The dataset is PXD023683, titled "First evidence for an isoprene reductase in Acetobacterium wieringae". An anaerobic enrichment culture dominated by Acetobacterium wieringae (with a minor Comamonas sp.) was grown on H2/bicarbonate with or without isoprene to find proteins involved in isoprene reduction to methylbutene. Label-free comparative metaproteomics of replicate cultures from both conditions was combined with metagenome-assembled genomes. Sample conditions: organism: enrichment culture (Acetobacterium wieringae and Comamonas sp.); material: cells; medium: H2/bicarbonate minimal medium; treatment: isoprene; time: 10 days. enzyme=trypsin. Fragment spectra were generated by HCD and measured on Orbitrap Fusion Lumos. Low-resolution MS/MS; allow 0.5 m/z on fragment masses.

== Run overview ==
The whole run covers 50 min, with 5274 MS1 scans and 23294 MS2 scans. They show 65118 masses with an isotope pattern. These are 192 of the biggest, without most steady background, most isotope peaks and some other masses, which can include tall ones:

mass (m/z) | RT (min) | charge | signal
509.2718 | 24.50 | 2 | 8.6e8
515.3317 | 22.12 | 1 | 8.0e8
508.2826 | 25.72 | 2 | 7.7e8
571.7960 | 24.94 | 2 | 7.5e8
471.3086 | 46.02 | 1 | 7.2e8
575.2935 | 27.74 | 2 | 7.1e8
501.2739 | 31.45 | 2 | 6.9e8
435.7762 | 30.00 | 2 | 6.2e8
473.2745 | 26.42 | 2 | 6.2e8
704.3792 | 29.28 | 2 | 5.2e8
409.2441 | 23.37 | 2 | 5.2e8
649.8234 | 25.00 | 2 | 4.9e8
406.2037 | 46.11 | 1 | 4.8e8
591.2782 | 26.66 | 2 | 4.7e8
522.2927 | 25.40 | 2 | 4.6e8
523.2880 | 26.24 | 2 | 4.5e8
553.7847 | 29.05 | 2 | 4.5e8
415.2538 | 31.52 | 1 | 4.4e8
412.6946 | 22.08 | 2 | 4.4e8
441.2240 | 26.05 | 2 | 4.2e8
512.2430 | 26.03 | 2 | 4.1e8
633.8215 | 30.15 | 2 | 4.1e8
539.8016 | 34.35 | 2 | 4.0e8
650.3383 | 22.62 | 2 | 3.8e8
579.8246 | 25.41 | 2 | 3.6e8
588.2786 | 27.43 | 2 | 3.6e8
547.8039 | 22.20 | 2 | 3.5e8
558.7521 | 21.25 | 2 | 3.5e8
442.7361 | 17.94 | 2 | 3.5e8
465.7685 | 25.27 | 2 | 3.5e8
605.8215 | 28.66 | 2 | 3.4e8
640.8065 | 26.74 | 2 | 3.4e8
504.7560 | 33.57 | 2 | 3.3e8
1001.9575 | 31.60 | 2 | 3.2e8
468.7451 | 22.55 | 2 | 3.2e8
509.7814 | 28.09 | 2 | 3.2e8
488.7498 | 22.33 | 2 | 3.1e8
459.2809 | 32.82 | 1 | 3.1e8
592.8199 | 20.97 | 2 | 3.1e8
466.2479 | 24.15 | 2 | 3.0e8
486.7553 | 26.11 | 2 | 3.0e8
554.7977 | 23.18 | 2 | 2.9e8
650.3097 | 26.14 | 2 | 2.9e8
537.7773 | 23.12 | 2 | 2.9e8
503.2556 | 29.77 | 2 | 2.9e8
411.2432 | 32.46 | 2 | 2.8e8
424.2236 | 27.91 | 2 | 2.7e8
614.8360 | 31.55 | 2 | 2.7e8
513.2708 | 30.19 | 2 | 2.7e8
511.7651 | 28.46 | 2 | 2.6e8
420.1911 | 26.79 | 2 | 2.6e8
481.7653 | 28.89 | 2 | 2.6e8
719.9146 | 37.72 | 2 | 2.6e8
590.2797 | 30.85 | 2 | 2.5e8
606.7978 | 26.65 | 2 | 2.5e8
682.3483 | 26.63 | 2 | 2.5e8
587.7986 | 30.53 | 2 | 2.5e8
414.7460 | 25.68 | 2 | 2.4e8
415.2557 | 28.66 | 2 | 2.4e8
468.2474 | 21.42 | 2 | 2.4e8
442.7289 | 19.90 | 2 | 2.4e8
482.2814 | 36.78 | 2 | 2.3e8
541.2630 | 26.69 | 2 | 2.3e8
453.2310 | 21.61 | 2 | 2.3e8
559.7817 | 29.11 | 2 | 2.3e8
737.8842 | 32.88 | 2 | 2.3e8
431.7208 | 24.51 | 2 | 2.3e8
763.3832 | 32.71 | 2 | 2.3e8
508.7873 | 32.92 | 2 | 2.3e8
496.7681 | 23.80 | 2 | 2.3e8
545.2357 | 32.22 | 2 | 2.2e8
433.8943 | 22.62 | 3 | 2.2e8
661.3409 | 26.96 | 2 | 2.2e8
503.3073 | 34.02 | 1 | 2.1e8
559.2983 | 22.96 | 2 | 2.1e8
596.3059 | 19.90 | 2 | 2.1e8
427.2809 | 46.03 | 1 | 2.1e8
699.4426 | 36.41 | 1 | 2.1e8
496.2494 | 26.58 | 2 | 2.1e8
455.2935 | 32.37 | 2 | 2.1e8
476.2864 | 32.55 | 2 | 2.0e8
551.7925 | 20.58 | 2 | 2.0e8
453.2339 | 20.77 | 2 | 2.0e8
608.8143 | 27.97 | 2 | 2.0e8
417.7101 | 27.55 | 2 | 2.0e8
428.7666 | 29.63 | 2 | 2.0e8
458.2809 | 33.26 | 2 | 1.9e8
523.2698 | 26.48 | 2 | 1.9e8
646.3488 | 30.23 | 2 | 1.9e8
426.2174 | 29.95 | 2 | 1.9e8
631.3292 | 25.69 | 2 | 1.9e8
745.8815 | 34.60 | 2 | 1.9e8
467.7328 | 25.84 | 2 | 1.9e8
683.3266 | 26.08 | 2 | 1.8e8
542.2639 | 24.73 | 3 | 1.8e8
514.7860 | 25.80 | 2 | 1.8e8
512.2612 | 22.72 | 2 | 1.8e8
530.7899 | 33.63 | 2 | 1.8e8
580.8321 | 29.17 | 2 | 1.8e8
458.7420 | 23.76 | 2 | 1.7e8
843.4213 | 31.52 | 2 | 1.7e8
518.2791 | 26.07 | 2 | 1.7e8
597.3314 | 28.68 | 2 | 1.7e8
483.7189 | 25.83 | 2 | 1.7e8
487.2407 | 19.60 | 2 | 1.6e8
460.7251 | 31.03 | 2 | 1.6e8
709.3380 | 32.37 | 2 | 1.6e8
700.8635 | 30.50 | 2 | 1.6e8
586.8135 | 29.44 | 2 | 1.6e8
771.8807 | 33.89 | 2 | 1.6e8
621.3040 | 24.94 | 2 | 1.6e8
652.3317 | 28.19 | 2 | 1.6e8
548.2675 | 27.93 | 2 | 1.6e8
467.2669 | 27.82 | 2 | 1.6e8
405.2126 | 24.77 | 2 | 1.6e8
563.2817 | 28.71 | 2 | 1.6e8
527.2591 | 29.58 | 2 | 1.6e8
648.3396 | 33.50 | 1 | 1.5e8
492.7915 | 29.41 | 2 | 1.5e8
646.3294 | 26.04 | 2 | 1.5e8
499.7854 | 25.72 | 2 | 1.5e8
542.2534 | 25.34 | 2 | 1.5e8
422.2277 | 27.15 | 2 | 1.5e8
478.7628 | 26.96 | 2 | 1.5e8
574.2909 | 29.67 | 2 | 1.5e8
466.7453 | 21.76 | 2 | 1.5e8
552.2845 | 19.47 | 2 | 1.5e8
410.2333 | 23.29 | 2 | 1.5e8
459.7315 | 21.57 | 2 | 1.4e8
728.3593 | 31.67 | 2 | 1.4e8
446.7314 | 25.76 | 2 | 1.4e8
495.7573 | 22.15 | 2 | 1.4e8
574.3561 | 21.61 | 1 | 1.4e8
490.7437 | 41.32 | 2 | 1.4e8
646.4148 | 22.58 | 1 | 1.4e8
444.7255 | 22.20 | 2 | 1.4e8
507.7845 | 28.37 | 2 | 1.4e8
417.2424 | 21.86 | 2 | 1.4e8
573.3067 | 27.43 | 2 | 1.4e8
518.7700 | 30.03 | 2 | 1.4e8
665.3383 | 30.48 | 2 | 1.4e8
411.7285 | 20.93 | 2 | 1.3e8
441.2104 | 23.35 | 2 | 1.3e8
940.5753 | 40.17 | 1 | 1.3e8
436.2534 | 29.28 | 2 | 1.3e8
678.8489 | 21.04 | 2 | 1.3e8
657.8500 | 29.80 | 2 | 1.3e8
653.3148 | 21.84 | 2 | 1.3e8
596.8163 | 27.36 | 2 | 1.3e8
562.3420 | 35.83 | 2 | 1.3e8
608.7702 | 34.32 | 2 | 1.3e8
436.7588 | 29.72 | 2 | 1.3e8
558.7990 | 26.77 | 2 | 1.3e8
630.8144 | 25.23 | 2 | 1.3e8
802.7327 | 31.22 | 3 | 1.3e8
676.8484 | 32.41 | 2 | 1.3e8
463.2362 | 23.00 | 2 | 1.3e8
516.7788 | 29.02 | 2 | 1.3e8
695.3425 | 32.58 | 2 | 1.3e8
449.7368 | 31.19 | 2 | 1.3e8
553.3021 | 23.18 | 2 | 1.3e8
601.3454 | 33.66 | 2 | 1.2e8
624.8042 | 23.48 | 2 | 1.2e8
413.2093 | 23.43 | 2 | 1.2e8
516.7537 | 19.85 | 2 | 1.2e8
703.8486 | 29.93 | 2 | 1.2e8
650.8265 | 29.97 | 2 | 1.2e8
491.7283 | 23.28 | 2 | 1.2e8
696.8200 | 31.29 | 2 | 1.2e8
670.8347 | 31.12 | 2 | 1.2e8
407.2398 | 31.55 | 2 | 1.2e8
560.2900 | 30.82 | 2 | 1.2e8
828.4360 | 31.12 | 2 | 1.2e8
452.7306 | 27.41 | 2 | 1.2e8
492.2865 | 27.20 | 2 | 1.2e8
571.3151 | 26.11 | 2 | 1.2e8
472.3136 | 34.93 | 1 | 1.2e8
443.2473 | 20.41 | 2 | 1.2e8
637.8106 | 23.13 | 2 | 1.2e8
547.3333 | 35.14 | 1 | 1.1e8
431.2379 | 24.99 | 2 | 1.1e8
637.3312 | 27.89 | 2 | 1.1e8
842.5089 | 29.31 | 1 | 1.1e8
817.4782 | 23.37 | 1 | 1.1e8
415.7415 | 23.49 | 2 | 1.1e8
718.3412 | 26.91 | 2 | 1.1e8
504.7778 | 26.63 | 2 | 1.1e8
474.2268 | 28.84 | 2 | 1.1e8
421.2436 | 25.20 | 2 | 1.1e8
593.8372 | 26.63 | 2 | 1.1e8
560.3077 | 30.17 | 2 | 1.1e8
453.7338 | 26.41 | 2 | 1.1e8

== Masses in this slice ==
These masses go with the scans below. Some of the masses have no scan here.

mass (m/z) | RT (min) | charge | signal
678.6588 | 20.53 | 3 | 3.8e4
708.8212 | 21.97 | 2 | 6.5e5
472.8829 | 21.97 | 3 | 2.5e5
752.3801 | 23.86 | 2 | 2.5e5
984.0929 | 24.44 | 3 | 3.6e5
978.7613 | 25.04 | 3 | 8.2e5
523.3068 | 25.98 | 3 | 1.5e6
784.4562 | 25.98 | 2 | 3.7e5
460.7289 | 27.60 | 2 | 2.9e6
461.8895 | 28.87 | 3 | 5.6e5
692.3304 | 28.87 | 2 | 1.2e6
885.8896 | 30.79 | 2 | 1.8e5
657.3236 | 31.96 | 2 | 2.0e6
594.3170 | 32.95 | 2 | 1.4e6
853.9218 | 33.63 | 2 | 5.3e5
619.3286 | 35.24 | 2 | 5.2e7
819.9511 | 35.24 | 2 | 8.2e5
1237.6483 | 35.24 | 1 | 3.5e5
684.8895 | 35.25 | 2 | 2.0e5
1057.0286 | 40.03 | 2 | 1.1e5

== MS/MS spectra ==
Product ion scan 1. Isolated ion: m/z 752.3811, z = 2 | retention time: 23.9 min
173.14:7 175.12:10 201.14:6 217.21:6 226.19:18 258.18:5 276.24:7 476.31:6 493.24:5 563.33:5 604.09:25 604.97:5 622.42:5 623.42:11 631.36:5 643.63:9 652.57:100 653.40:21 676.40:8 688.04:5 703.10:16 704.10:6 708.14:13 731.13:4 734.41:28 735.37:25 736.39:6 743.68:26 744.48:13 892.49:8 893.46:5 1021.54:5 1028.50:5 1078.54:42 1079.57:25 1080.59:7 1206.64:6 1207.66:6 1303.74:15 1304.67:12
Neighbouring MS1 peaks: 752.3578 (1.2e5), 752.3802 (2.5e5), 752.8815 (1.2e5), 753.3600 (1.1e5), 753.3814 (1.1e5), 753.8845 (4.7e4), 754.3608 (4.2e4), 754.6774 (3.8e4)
Explained peaks:
173.14 a(2)
201.14 b(2)
258.18 y(2)-H2O
276.24 y(2)
476.31 y(4)
563.33 y(5)
604.09 y(11)^2+
643.63 y(12)-H2O^2+
652.57 y(12)^2+
676.40 y(6)
703.10 y(13)^2+
743.68 p-H2O^2+
892.49 y(8)
893.46 y(8) isotope
1021.54 y(9)
1028.50 b(10)
1078.54 y(10)
1079.57 y(10) isotope
1206.64 y(11)
1303.74 y(12)
1304.67 y(12) isotope
Proposed sequence: VTPKGETDLSAEEK, 0.99

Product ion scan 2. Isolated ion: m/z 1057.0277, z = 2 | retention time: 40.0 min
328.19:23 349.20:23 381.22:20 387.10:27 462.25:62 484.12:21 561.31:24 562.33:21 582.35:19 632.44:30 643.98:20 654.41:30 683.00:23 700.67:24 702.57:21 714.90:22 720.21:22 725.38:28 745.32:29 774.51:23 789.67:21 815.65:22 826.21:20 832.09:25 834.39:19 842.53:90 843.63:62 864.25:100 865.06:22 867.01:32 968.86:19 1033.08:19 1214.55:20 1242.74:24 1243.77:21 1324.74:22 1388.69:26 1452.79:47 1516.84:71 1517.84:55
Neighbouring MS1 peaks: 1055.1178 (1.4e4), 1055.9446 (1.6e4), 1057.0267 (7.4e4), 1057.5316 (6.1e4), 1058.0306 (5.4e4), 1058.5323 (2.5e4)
Explained peaks:
349.20 y(3)
387.10 b(4)
462.25 y(4)
484.12 b(5)
561.31 y(5)
632.44 y(6)
654.41 b(7)
725.38 b(8)
815.65 y(16)^2+
842.53 y(8)
843.63 y(8) isotope
864.25 y(17)^2+
1388.69 y(13)
1516.84 y(15)
1517.84 y(15) isotope
Proposed sequence: DGVDPIGAM[Oxidation]GNDIPLAVLSDK, 0.99

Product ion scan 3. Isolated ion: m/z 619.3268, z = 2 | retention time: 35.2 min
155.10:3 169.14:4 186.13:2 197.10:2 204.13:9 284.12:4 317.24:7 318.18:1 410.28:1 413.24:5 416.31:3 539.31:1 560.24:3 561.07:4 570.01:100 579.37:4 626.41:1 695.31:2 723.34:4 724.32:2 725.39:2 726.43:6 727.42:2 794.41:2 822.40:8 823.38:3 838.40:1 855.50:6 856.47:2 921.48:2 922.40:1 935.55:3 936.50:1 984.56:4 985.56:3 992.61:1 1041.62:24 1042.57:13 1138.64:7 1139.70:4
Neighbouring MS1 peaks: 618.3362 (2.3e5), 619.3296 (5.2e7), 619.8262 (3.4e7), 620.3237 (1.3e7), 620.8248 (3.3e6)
Explained peaks:
169.14 a(2)
186.13 y(2)-H2O
197.10 b(2)
204.13 y(2)
317.24 y(3)
416.31 y(4)
570.01 y(10)^2+
579.37 y(5)
726.43 y(6)
727.42 y(6) isotope
794.41 a(7)
822.40 b(7)
823.38 b(7) isotope
855.50 y(7)
856.47 y(7) isotope
921.48 b(8)
922.40 b(8) isotope
984.56 y(8)
985.56 y(8) isotope
1041.62 y(9)
1042.57 y(9) isotope
1138.64 y(10)
1139.70 y(10) isotope
Proposed sequence: VPGEEFYVLGK, 0.99

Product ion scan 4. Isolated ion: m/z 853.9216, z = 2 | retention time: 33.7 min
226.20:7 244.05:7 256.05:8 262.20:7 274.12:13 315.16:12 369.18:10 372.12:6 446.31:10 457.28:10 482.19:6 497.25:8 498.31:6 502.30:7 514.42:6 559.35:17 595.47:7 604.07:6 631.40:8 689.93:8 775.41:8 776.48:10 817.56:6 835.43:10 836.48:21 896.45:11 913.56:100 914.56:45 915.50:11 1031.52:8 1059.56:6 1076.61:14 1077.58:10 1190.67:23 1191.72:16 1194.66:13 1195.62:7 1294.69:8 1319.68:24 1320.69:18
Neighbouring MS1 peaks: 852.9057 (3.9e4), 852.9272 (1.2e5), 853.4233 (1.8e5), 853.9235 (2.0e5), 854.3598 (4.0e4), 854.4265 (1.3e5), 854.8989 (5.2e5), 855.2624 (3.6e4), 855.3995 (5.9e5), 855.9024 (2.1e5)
Explained peaks:
244.05 y(2)-H2O
256.05 b(3)-H2O
262.20 y(2)
274.12 b(3)
369.18 b(4)-H2O
446.31 y(4)
457.28 y(8)^2+
559.35 y(5)
775.41 b(7)-H2O
896.45 y(8)-NH3
913.56 y(8)
914.56 y(8) isotope
1059.56 y(9)-NH3
1076.61 y(9)
1077.58 y(9) isotope
1190.67 y(10)
1191.72 y(10) isotope
1319.68 y(11)
1320.69 y(11) isotope
Proposed sequence: DGTLENYPQEIAISR as its M+1 isotope, 0.95

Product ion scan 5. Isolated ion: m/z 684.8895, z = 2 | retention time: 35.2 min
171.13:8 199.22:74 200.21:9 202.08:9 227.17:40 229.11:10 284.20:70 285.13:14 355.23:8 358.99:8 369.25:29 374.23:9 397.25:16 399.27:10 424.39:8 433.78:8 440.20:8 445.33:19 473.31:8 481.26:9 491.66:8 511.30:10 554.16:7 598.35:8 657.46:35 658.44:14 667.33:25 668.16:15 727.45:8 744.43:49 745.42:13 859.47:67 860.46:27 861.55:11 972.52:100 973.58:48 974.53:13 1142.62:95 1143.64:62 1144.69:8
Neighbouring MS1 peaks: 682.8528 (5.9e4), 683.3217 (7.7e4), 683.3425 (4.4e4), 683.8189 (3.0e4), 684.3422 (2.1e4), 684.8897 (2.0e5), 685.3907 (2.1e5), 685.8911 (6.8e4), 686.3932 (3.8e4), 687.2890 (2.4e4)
Explained peaks:
199.22 a(2)
227.17 b(2)
229.11 y(2)-NH3
284.20 b(3)
369.25 a(4)
374.23 y(4)
397.25 b(4)
445.33 y(5)
657.46 y(7)
658.44 y(7) isotope
727.45 y(8)-NH3
744.43 y(8)
745.42 y(8) isotope
859.47 y(9)
860.46 y(9) isotope
972.52 y(10)
973.58 y(10) isotope
1142.62 y(12)
1143.64 y(12) isotope
Proposed sequence: IIGILDSPDAGAVK, 0.99

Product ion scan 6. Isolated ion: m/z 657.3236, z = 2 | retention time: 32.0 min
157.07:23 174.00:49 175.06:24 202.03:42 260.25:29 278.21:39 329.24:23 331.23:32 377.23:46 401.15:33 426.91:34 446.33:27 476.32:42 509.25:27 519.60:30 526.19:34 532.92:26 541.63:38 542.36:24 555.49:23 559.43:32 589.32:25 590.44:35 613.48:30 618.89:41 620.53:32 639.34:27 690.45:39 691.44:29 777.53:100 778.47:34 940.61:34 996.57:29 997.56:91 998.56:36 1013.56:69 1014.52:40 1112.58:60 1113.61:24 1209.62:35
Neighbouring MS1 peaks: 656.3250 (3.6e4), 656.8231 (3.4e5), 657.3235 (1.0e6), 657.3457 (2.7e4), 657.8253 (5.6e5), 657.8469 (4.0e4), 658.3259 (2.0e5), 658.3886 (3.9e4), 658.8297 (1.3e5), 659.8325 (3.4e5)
Explained peaks:
174.00 a(2)
202.03 b(2)
260.25 y(2)-H2O
278.21 y(2)
377.23 y(3)
476.32 y(4)
509.25 a(5)
589.32 y(5)
690.45 y(6)
777.53 y(7)
778.47 y(7) isotope
940.61 y(8)
997.56 y(9)
998.56 y(9) isotope
1112.58 y(10)
1113.61 y(10) isotope
Proposed sequence: NSDGYSTIVVMK, 0.99

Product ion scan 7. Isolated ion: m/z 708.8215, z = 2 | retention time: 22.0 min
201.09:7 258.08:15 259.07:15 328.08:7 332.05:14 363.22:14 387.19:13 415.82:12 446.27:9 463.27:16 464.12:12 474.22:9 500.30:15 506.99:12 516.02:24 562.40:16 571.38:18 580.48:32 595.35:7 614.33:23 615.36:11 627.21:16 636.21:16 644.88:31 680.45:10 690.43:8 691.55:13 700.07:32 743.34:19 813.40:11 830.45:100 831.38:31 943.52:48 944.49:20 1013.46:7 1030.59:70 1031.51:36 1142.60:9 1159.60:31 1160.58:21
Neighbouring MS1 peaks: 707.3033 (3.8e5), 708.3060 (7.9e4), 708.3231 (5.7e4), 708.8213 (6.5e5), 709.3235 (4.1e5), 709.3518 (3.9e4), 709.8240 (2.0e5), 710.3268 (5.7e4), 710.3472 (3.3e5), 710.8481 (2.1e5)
Explained peaks:
258.08 b(3)
363.22 y(3)
387.19 b(4)
415.82 y(7)^2+
446.27 a(5)
463.27 y(8)-H2O^2+
474.22 b(5)
500.30 y(4)
506.99 y(9)-H2O^2+
516.02 y(9)^2+
571.38 b(11)^2+ or y(10)-H2O^2+
580.48 y(10)^2+
614.33 y(5)
615.36 y(5) isotope
644.88 y(11)^2+
680.45 y(12)^2+
700.07 p-H2O^2+
743.34 y(6)
813.40 y(7)-NH3
830.45 y(7)
831.38 y(7) isotope
943.52 y(8)
944.49 y(8) isotope
1013.46 y(9)-NH3
1030.59 y(9)
1031.51 y(9) isotope
1142.60 y(10)-NH3
1159.60 y(10)
1160.58 y(10) isotope
Proposed sequence: GAEESLSENHSTR, 0.99

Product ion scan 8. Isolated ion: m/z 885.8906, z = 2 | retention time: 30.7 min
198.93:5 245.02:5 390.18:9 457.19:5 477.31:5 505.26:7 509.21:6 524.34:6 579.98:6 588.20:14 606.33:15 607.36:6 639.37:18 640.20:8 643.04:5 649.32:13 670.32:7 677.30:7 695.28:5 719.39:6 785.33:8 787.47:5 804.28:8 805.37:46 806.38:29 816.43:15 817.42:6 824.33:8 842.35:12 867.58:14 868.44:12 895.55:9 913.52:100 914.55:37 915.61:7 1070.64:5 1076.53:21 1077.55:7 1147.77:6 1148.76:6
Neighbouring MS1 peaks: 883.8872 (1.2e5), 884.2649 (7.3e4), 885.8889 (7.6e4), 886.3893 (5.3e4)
Explained peaks:
245.02 b(2)
390.18 y(3) or b(3)-H2O
457.19 y(8)^2+
588.20 y(5)-H2O
606.33 y(5)
607.36 y(5) isotope
677.30 b(6)-H2O
695.28 b(6)
719.39 y(6)
816.43 y(7)
817.42 y(7) isotope
895.55 y(8)-H2O
913.52 y(8)
914.55 y(8) isotope
1076.53 y(9)
1077.55 y(9) isotope
Proposed sequence: EDYDTAYPPLTDDQK, 0.99

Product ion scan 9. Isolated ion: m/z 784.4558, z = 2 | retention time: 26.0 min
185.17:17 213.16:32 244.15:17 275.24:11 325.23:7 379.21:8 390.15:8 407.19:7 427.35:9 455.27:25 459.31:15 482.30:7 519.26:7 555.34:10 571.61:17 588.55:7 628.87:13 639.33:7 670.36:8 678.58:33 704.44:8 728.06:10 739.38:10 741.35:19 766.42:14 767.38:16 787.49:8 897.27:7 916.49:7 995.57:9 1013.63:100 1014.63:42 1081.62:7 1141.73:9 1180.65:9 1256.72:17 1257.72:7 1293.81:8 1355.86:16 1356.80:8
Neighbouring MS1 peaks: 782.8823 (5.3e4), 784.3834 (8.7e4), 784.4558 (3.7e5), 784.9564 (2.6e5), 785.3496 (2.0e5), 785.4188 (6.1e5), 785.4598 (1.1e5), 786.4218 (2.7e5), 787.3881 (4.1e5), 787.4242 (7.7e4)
Explained peaks:
185.17 a(2)
213.16 b(2)
275.24 y(2)
427.35 b(4)
455.27 b(9)^2+
459.31 y(4)
555.34 b(5)
571.61 y(11)^2+
588.55 y(5)
628.87 y(12)^2+
678.58 y(13)^2+
728.06 y(14)^2+
787.49 y(8)
916.49 y(9)
995.57 y(10)-H2O
1013.63 y(10)
1014.63 y(10) isotope
1081.62 a(11)
1141.73 y(11)
1180.65 b(12)
1256.72 y(12)
1257.72 y(12) isotope
1293.81 b(13)
1355.86 y(13)
1356.80 y(13) isotope
Proposed sequence: IVVDKPEAGAEALKK, 0.99

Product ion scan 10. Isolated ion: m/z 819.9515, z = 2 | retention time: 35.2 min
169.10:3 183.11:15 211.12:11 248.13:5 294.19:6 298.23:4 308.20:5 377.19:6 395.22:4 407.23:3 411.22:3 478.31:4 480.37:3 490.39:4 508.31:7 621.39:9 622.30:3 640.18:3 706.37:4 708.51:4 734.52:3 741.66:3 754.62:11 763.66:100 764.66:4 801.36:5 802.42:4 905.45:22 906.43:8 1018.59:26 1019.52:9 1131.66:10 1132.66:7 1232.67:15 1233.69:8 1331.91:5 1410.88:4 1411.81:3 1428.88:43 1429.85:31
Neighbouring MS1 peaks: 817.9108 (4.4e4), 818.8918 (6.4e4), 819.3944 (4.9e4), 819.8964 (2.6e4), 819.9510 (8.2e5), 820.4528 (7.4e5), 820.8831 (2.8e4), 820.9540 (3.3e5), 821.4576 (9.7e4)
Explained peaks:
183.11 a(2)
211.12 b(2)
248.13 y(2)
308.20 b(3)
377.19 y(3)
407.23 b(4)
478.31 y(4)
480.37 a(5)
490.39 b(5)-H2O
508.31 b(5)
621.39 b(6)
622.30 b(6) isotope
734.52 b(7)
754.62 y(14)-H2O^2+
763.66 y(14)^2+
801.36 y(7)-NH3
905.45 y(8)
906.43 y(8) isotope
1018.59 y(9)
1019.52 y(9) isotope
1131.66 y(10)
1132.66 y(10) isotope
1232.67 y(11)
1233.69 y(11) isotope
1410.88 y(13)-H2O
1428.88 y(13)
1429.85 y(13) isotope
Proposed sequence: LPPVTILSPNETETK, 0.99

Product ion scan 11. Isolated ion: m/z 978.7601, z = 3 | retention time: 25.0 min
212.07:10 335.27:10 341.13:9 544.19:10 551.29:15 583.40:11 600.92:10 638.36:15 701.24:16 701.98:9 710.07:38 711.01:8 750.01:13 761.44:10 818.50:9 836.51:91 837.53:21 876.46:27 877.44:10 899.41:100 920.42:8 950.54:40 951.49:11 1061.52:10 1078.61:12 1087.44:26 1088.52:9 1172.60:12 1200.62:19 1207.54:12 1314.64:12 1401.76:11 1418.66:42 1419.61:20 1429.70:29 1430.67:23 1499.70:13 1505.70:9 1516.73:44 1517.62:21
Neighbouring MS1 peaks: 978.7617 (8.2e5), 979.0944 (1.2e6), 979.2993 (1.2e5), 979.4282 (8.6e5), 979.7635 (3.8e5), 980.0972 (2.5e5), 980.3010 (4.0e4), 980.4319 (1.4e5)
Explained peaks:
335.27 y(3)
544.19 b(9)^2+
551.29 y(5)
600.92 b(10)^2+
638.36 y(6)
710.07 y(13)^2+
750.01 b(13)-H2O^2+
761.44 b(6)
818.50 y(8)-H2O
836.51 y(8)
837.53 y(8) isotope
876.46 b(7)
877.44 b(7) isotope
950.54 y(9)
951.49 y(9) isotope
1061.52 y(10)-NH3
1078.61 y(10)
1087.44 b(9) or y(20)^2+
1172.60 a(10)
1200.62 b(10)
1207.54 y(11)
1314.64 b(11)
1418.66 y(13)
1419.61 y(13) isotope
1429.70 b(12)
1430.67 b(12) isotope
1499.70 b(13)-NH3
1505.70 y(14)
1516.73 b(13)
1517.62 b(13) isotope
Proposed sequence: MDEQTRDPNLNDSPNEQNPTSSESTK, 0.99

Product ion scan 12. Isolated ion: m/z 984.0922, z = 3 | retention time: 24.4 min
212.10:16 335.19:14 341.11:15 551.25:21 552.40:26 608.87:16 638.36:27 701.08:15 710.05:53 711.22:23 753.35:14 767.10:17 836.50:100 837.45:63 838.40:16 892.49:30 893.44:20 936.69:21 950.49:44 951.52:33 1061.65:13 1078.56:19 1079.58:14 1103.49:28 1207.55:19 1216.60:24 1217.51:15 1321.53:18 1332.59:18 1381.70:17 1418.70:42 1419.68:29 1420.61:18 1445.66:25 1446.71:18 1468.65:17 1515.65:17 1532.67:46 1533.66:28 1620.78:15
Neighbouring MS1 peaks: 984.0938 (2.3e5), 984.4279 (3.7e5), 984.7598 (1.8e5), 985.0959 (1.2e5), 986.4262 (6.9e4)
Against scan 11, this peptide measures about 16.00 Da heavier. Shared peaks include that scan's y(5), y(6), y(8), y(9), y(10), y(11), y(13) and y(13)^2+. Shifted by that mass, divided by the ion's charge: scan 11's b(7) to 892.49, b(9)^2+ to 552.40, b(10) to 1216.60, b(10)^2+ to 608.87, b(12) to 1445.66.
Explained peaks:
335.19 y(3)
551.25 y(5)
552.40 b(9)^2+
608.87 b(10)^2+
638.36 y(6)
701.08 y(13)-H2O^2+
710.05 y(13)^2+
753.35 y(14)^2+
767.10 b(13)^2+
836.50 y(8)
837.45 y(8) isotope
892.49 b(7)
893.44 b(7) isotope
950.49 y(9)
951.52 y(9) isotope
1078.56 y(10)
1079.58 y(10) isotope
1103.49 b(9)
1207.55 y(11)
1216.60 b(10)
1217.51 b(10) isotope
1321.53 y(12)
1418.70 y(13)
1419.68 y(13) isotope
1445.66 b(12)
1446.71 b(12) isotope
1515.65 b(13)-NH3
1532.67 b(13)
1533.66 b(13) isotope
1620.78 y(15)
Proposed sequence: M[Oxidation]DEQTRDPNLNDSPNEQNPTSSESTK, 0.99

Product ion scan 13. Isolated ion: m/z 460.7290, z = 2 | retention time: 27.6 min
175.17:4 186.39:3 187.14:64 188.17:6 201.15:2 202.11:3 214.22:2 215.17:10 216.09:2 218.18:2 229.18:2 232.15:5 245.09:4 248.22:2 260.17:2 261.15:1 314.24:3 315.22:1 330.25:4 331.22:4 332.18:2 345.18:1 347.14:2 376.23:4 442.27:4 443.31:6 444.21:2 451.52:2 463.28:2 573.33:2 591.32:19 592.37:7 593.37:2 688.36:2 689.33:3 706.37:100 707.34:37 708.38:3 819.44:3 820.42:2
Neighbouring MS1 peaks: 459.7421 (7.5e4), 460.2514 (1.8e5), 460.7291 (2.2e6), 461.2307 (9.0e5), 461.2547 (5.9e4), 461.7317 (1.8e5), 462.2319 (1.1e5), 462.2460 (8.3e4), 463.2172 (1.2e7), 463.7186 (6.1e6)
Explained peaks:
175.17 y(1)
187.14 a(2)
215.17 b(2)
232.15 y(2)
314.24 y(3)-NH3
330.25 b(3)
331.22 y(3)
591.32 y(5)
592.37 y(5) isotope
688.36 y(6)-H2O
706.37 y(6)
707.34 y(6) isotope
819.44 y(7)
820.42 y(7) isotope
Proposed sequence: TIDEMVGR, 0.90

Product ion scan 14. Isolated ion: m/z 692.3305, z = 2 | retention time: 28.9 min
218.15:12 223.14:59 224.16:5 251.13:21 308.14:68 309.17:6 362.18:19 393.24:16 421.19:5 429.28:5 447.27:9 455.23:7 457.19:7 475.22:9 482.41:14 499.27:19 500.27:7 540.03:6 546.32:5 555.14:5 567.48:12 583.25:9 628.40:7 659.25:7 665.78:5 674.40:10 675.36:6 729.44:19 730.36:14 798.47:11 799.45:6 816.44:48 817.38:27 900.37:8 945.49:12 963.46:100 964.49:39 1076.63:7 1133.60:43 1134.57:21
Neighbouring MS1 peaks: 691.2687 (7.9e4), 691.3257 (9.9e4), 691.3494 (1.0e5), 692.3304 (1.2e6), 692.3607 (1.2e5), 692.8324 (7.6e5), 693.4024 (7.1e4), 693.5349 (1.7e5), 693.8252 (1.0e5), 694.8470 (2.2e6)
Explained peaks:
223.14 a(2)
251.13 b(2)
308.14 b(3)
362.18 y(4)
393.24 a(4)
421.19 b(4)
482.41 y(9)^2+
499.27 y(5)
500.27 y(5) isotope
567.48 y(11)^2+
628.40 y(6)
729.44 y(7)
798.47 y(8)-H2O
816.44 y(8)
817.38 y(8) isotope
945.49 y(9)-H2O
963.46 y(9)
964.49 y(9) isotope
1076.63 y(10)
1133.60 y(11)
1134.57 y(11) isotope
Proposed sequence: SYGIFSTEHGASK, 0.99

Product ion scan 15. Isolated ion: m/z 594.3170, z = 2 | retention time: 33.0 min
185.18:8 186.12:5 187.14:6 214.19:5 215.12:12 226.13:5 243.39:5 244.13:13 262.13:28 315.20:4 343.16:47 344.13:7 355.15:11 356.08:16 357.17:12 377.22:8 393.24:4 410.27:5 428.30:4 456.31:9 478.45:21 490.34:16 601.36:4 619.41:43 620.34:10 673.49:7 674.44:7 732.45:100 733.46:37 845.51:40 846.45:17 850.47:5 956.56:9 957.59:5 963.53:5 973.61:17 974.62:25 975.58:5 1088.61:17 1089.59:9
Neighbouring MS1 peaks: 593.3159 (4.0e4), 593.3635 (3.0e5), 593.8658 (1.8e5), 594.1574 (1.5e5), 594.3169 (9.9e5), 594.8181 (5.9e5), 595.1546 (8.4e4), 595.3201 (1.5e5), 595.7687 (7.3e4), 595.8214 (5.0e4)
Explained peaks:
187.14 a(2)
215.12 b(2)
244.13 y(2)-H2O
262.13 y(2)
315.20 a(3)
343.16 b(3)
377.22 y(3)
428.30 a(4)
456.31 b(4)
478.45 y(8)-H2O^2+
490.34 y(4)
601.36 y(5)-H2O
619.41 y(5)
620.34 y(5) isotope
732.45 y(6)
733.46 y(6) isotope
845.51 y(7)
846.45 y(7) isotope
956.56 y(8)-NH3
957.59 y(8)-NH3 isotope
973.61 y(8)
1088.61 y(9)
1089.59 y(9) isotope
Proposed sequence: VDQILELDSR, 0.99

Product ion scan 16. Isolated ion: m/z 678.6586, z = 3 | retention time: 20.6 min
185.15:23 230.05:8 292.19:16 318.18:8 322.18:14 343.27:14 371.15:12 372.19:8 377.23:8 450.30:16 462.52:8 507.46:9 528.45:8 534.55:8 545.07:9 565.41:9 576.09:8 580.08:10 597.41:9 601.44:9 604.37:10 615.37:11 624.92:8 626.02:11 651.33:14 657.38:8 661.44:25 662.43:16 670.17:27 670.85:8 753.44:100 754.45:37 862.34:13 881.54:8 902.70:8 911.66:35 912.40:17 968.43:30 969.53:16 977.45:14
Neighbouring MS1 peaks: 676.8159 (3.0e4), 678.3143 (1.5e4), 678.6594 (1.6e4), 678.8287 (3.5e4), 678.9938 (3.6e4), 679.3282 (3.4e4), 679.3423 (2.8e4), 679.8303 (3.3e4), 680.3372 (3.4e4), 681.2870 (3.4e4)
Explained peaks:
185.15 a(2)
343.27 a(4)
371.15 b(4)
862.34 y(8)
911.66 y(17)^2+
968.43 y(18)^2+
977.45 y(9)
Proposed sequence: VITGKEDNAEDSSDSNPKK, 0.90

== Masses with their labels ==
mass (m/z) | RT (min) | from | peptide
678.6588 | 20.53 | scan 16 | VITGKEDNAEDSSDSNPKK
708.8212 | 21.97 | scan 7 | GAEESLSENHSTR
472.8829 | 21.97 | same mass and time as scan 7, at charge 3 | GAEESLSENHSTR
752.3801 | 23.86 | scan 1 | VTPKGETDLSAEEK
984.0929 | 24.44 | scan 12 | M[Oxidation]DEQTRDPNLNDSPNEQNPTSSESTK
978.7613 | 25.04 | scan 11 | MDEQTRDPNLNDSPNEQNPTSSESTK
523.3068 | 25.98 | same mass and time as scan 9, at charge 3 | IVVDKPEAGAEALKK
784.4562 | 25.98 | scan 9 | IVVDKPEAGAEALKK
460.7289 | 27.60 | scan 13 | TIDEMVGR
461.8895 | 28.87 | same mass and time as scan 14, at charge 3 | SYGIFSTEHGASK
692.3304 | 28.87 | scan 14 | SYGIFSTEHGASK
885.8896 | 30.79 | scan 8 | EDYDTAYPPLTDDQK
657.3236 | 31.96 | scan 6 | NSDGYSTIVVMK
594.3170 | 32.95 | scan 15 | VDQILELDSR
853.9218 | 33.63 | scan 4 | DGTLENYPQEIAISR as its M+1 isotope
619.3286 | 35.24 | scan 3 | VPGEEFYVLGK
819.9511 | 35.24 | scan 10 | LPPVTILSPNETETK
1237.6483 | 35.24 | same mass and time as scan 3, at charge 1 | VPGEEFYVLGK
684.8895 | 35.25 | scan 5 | IIGILDSPDAGAVK
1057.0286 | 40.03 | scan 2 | DGVDPIGAM[Oxidation]GNDIPLAVLSDK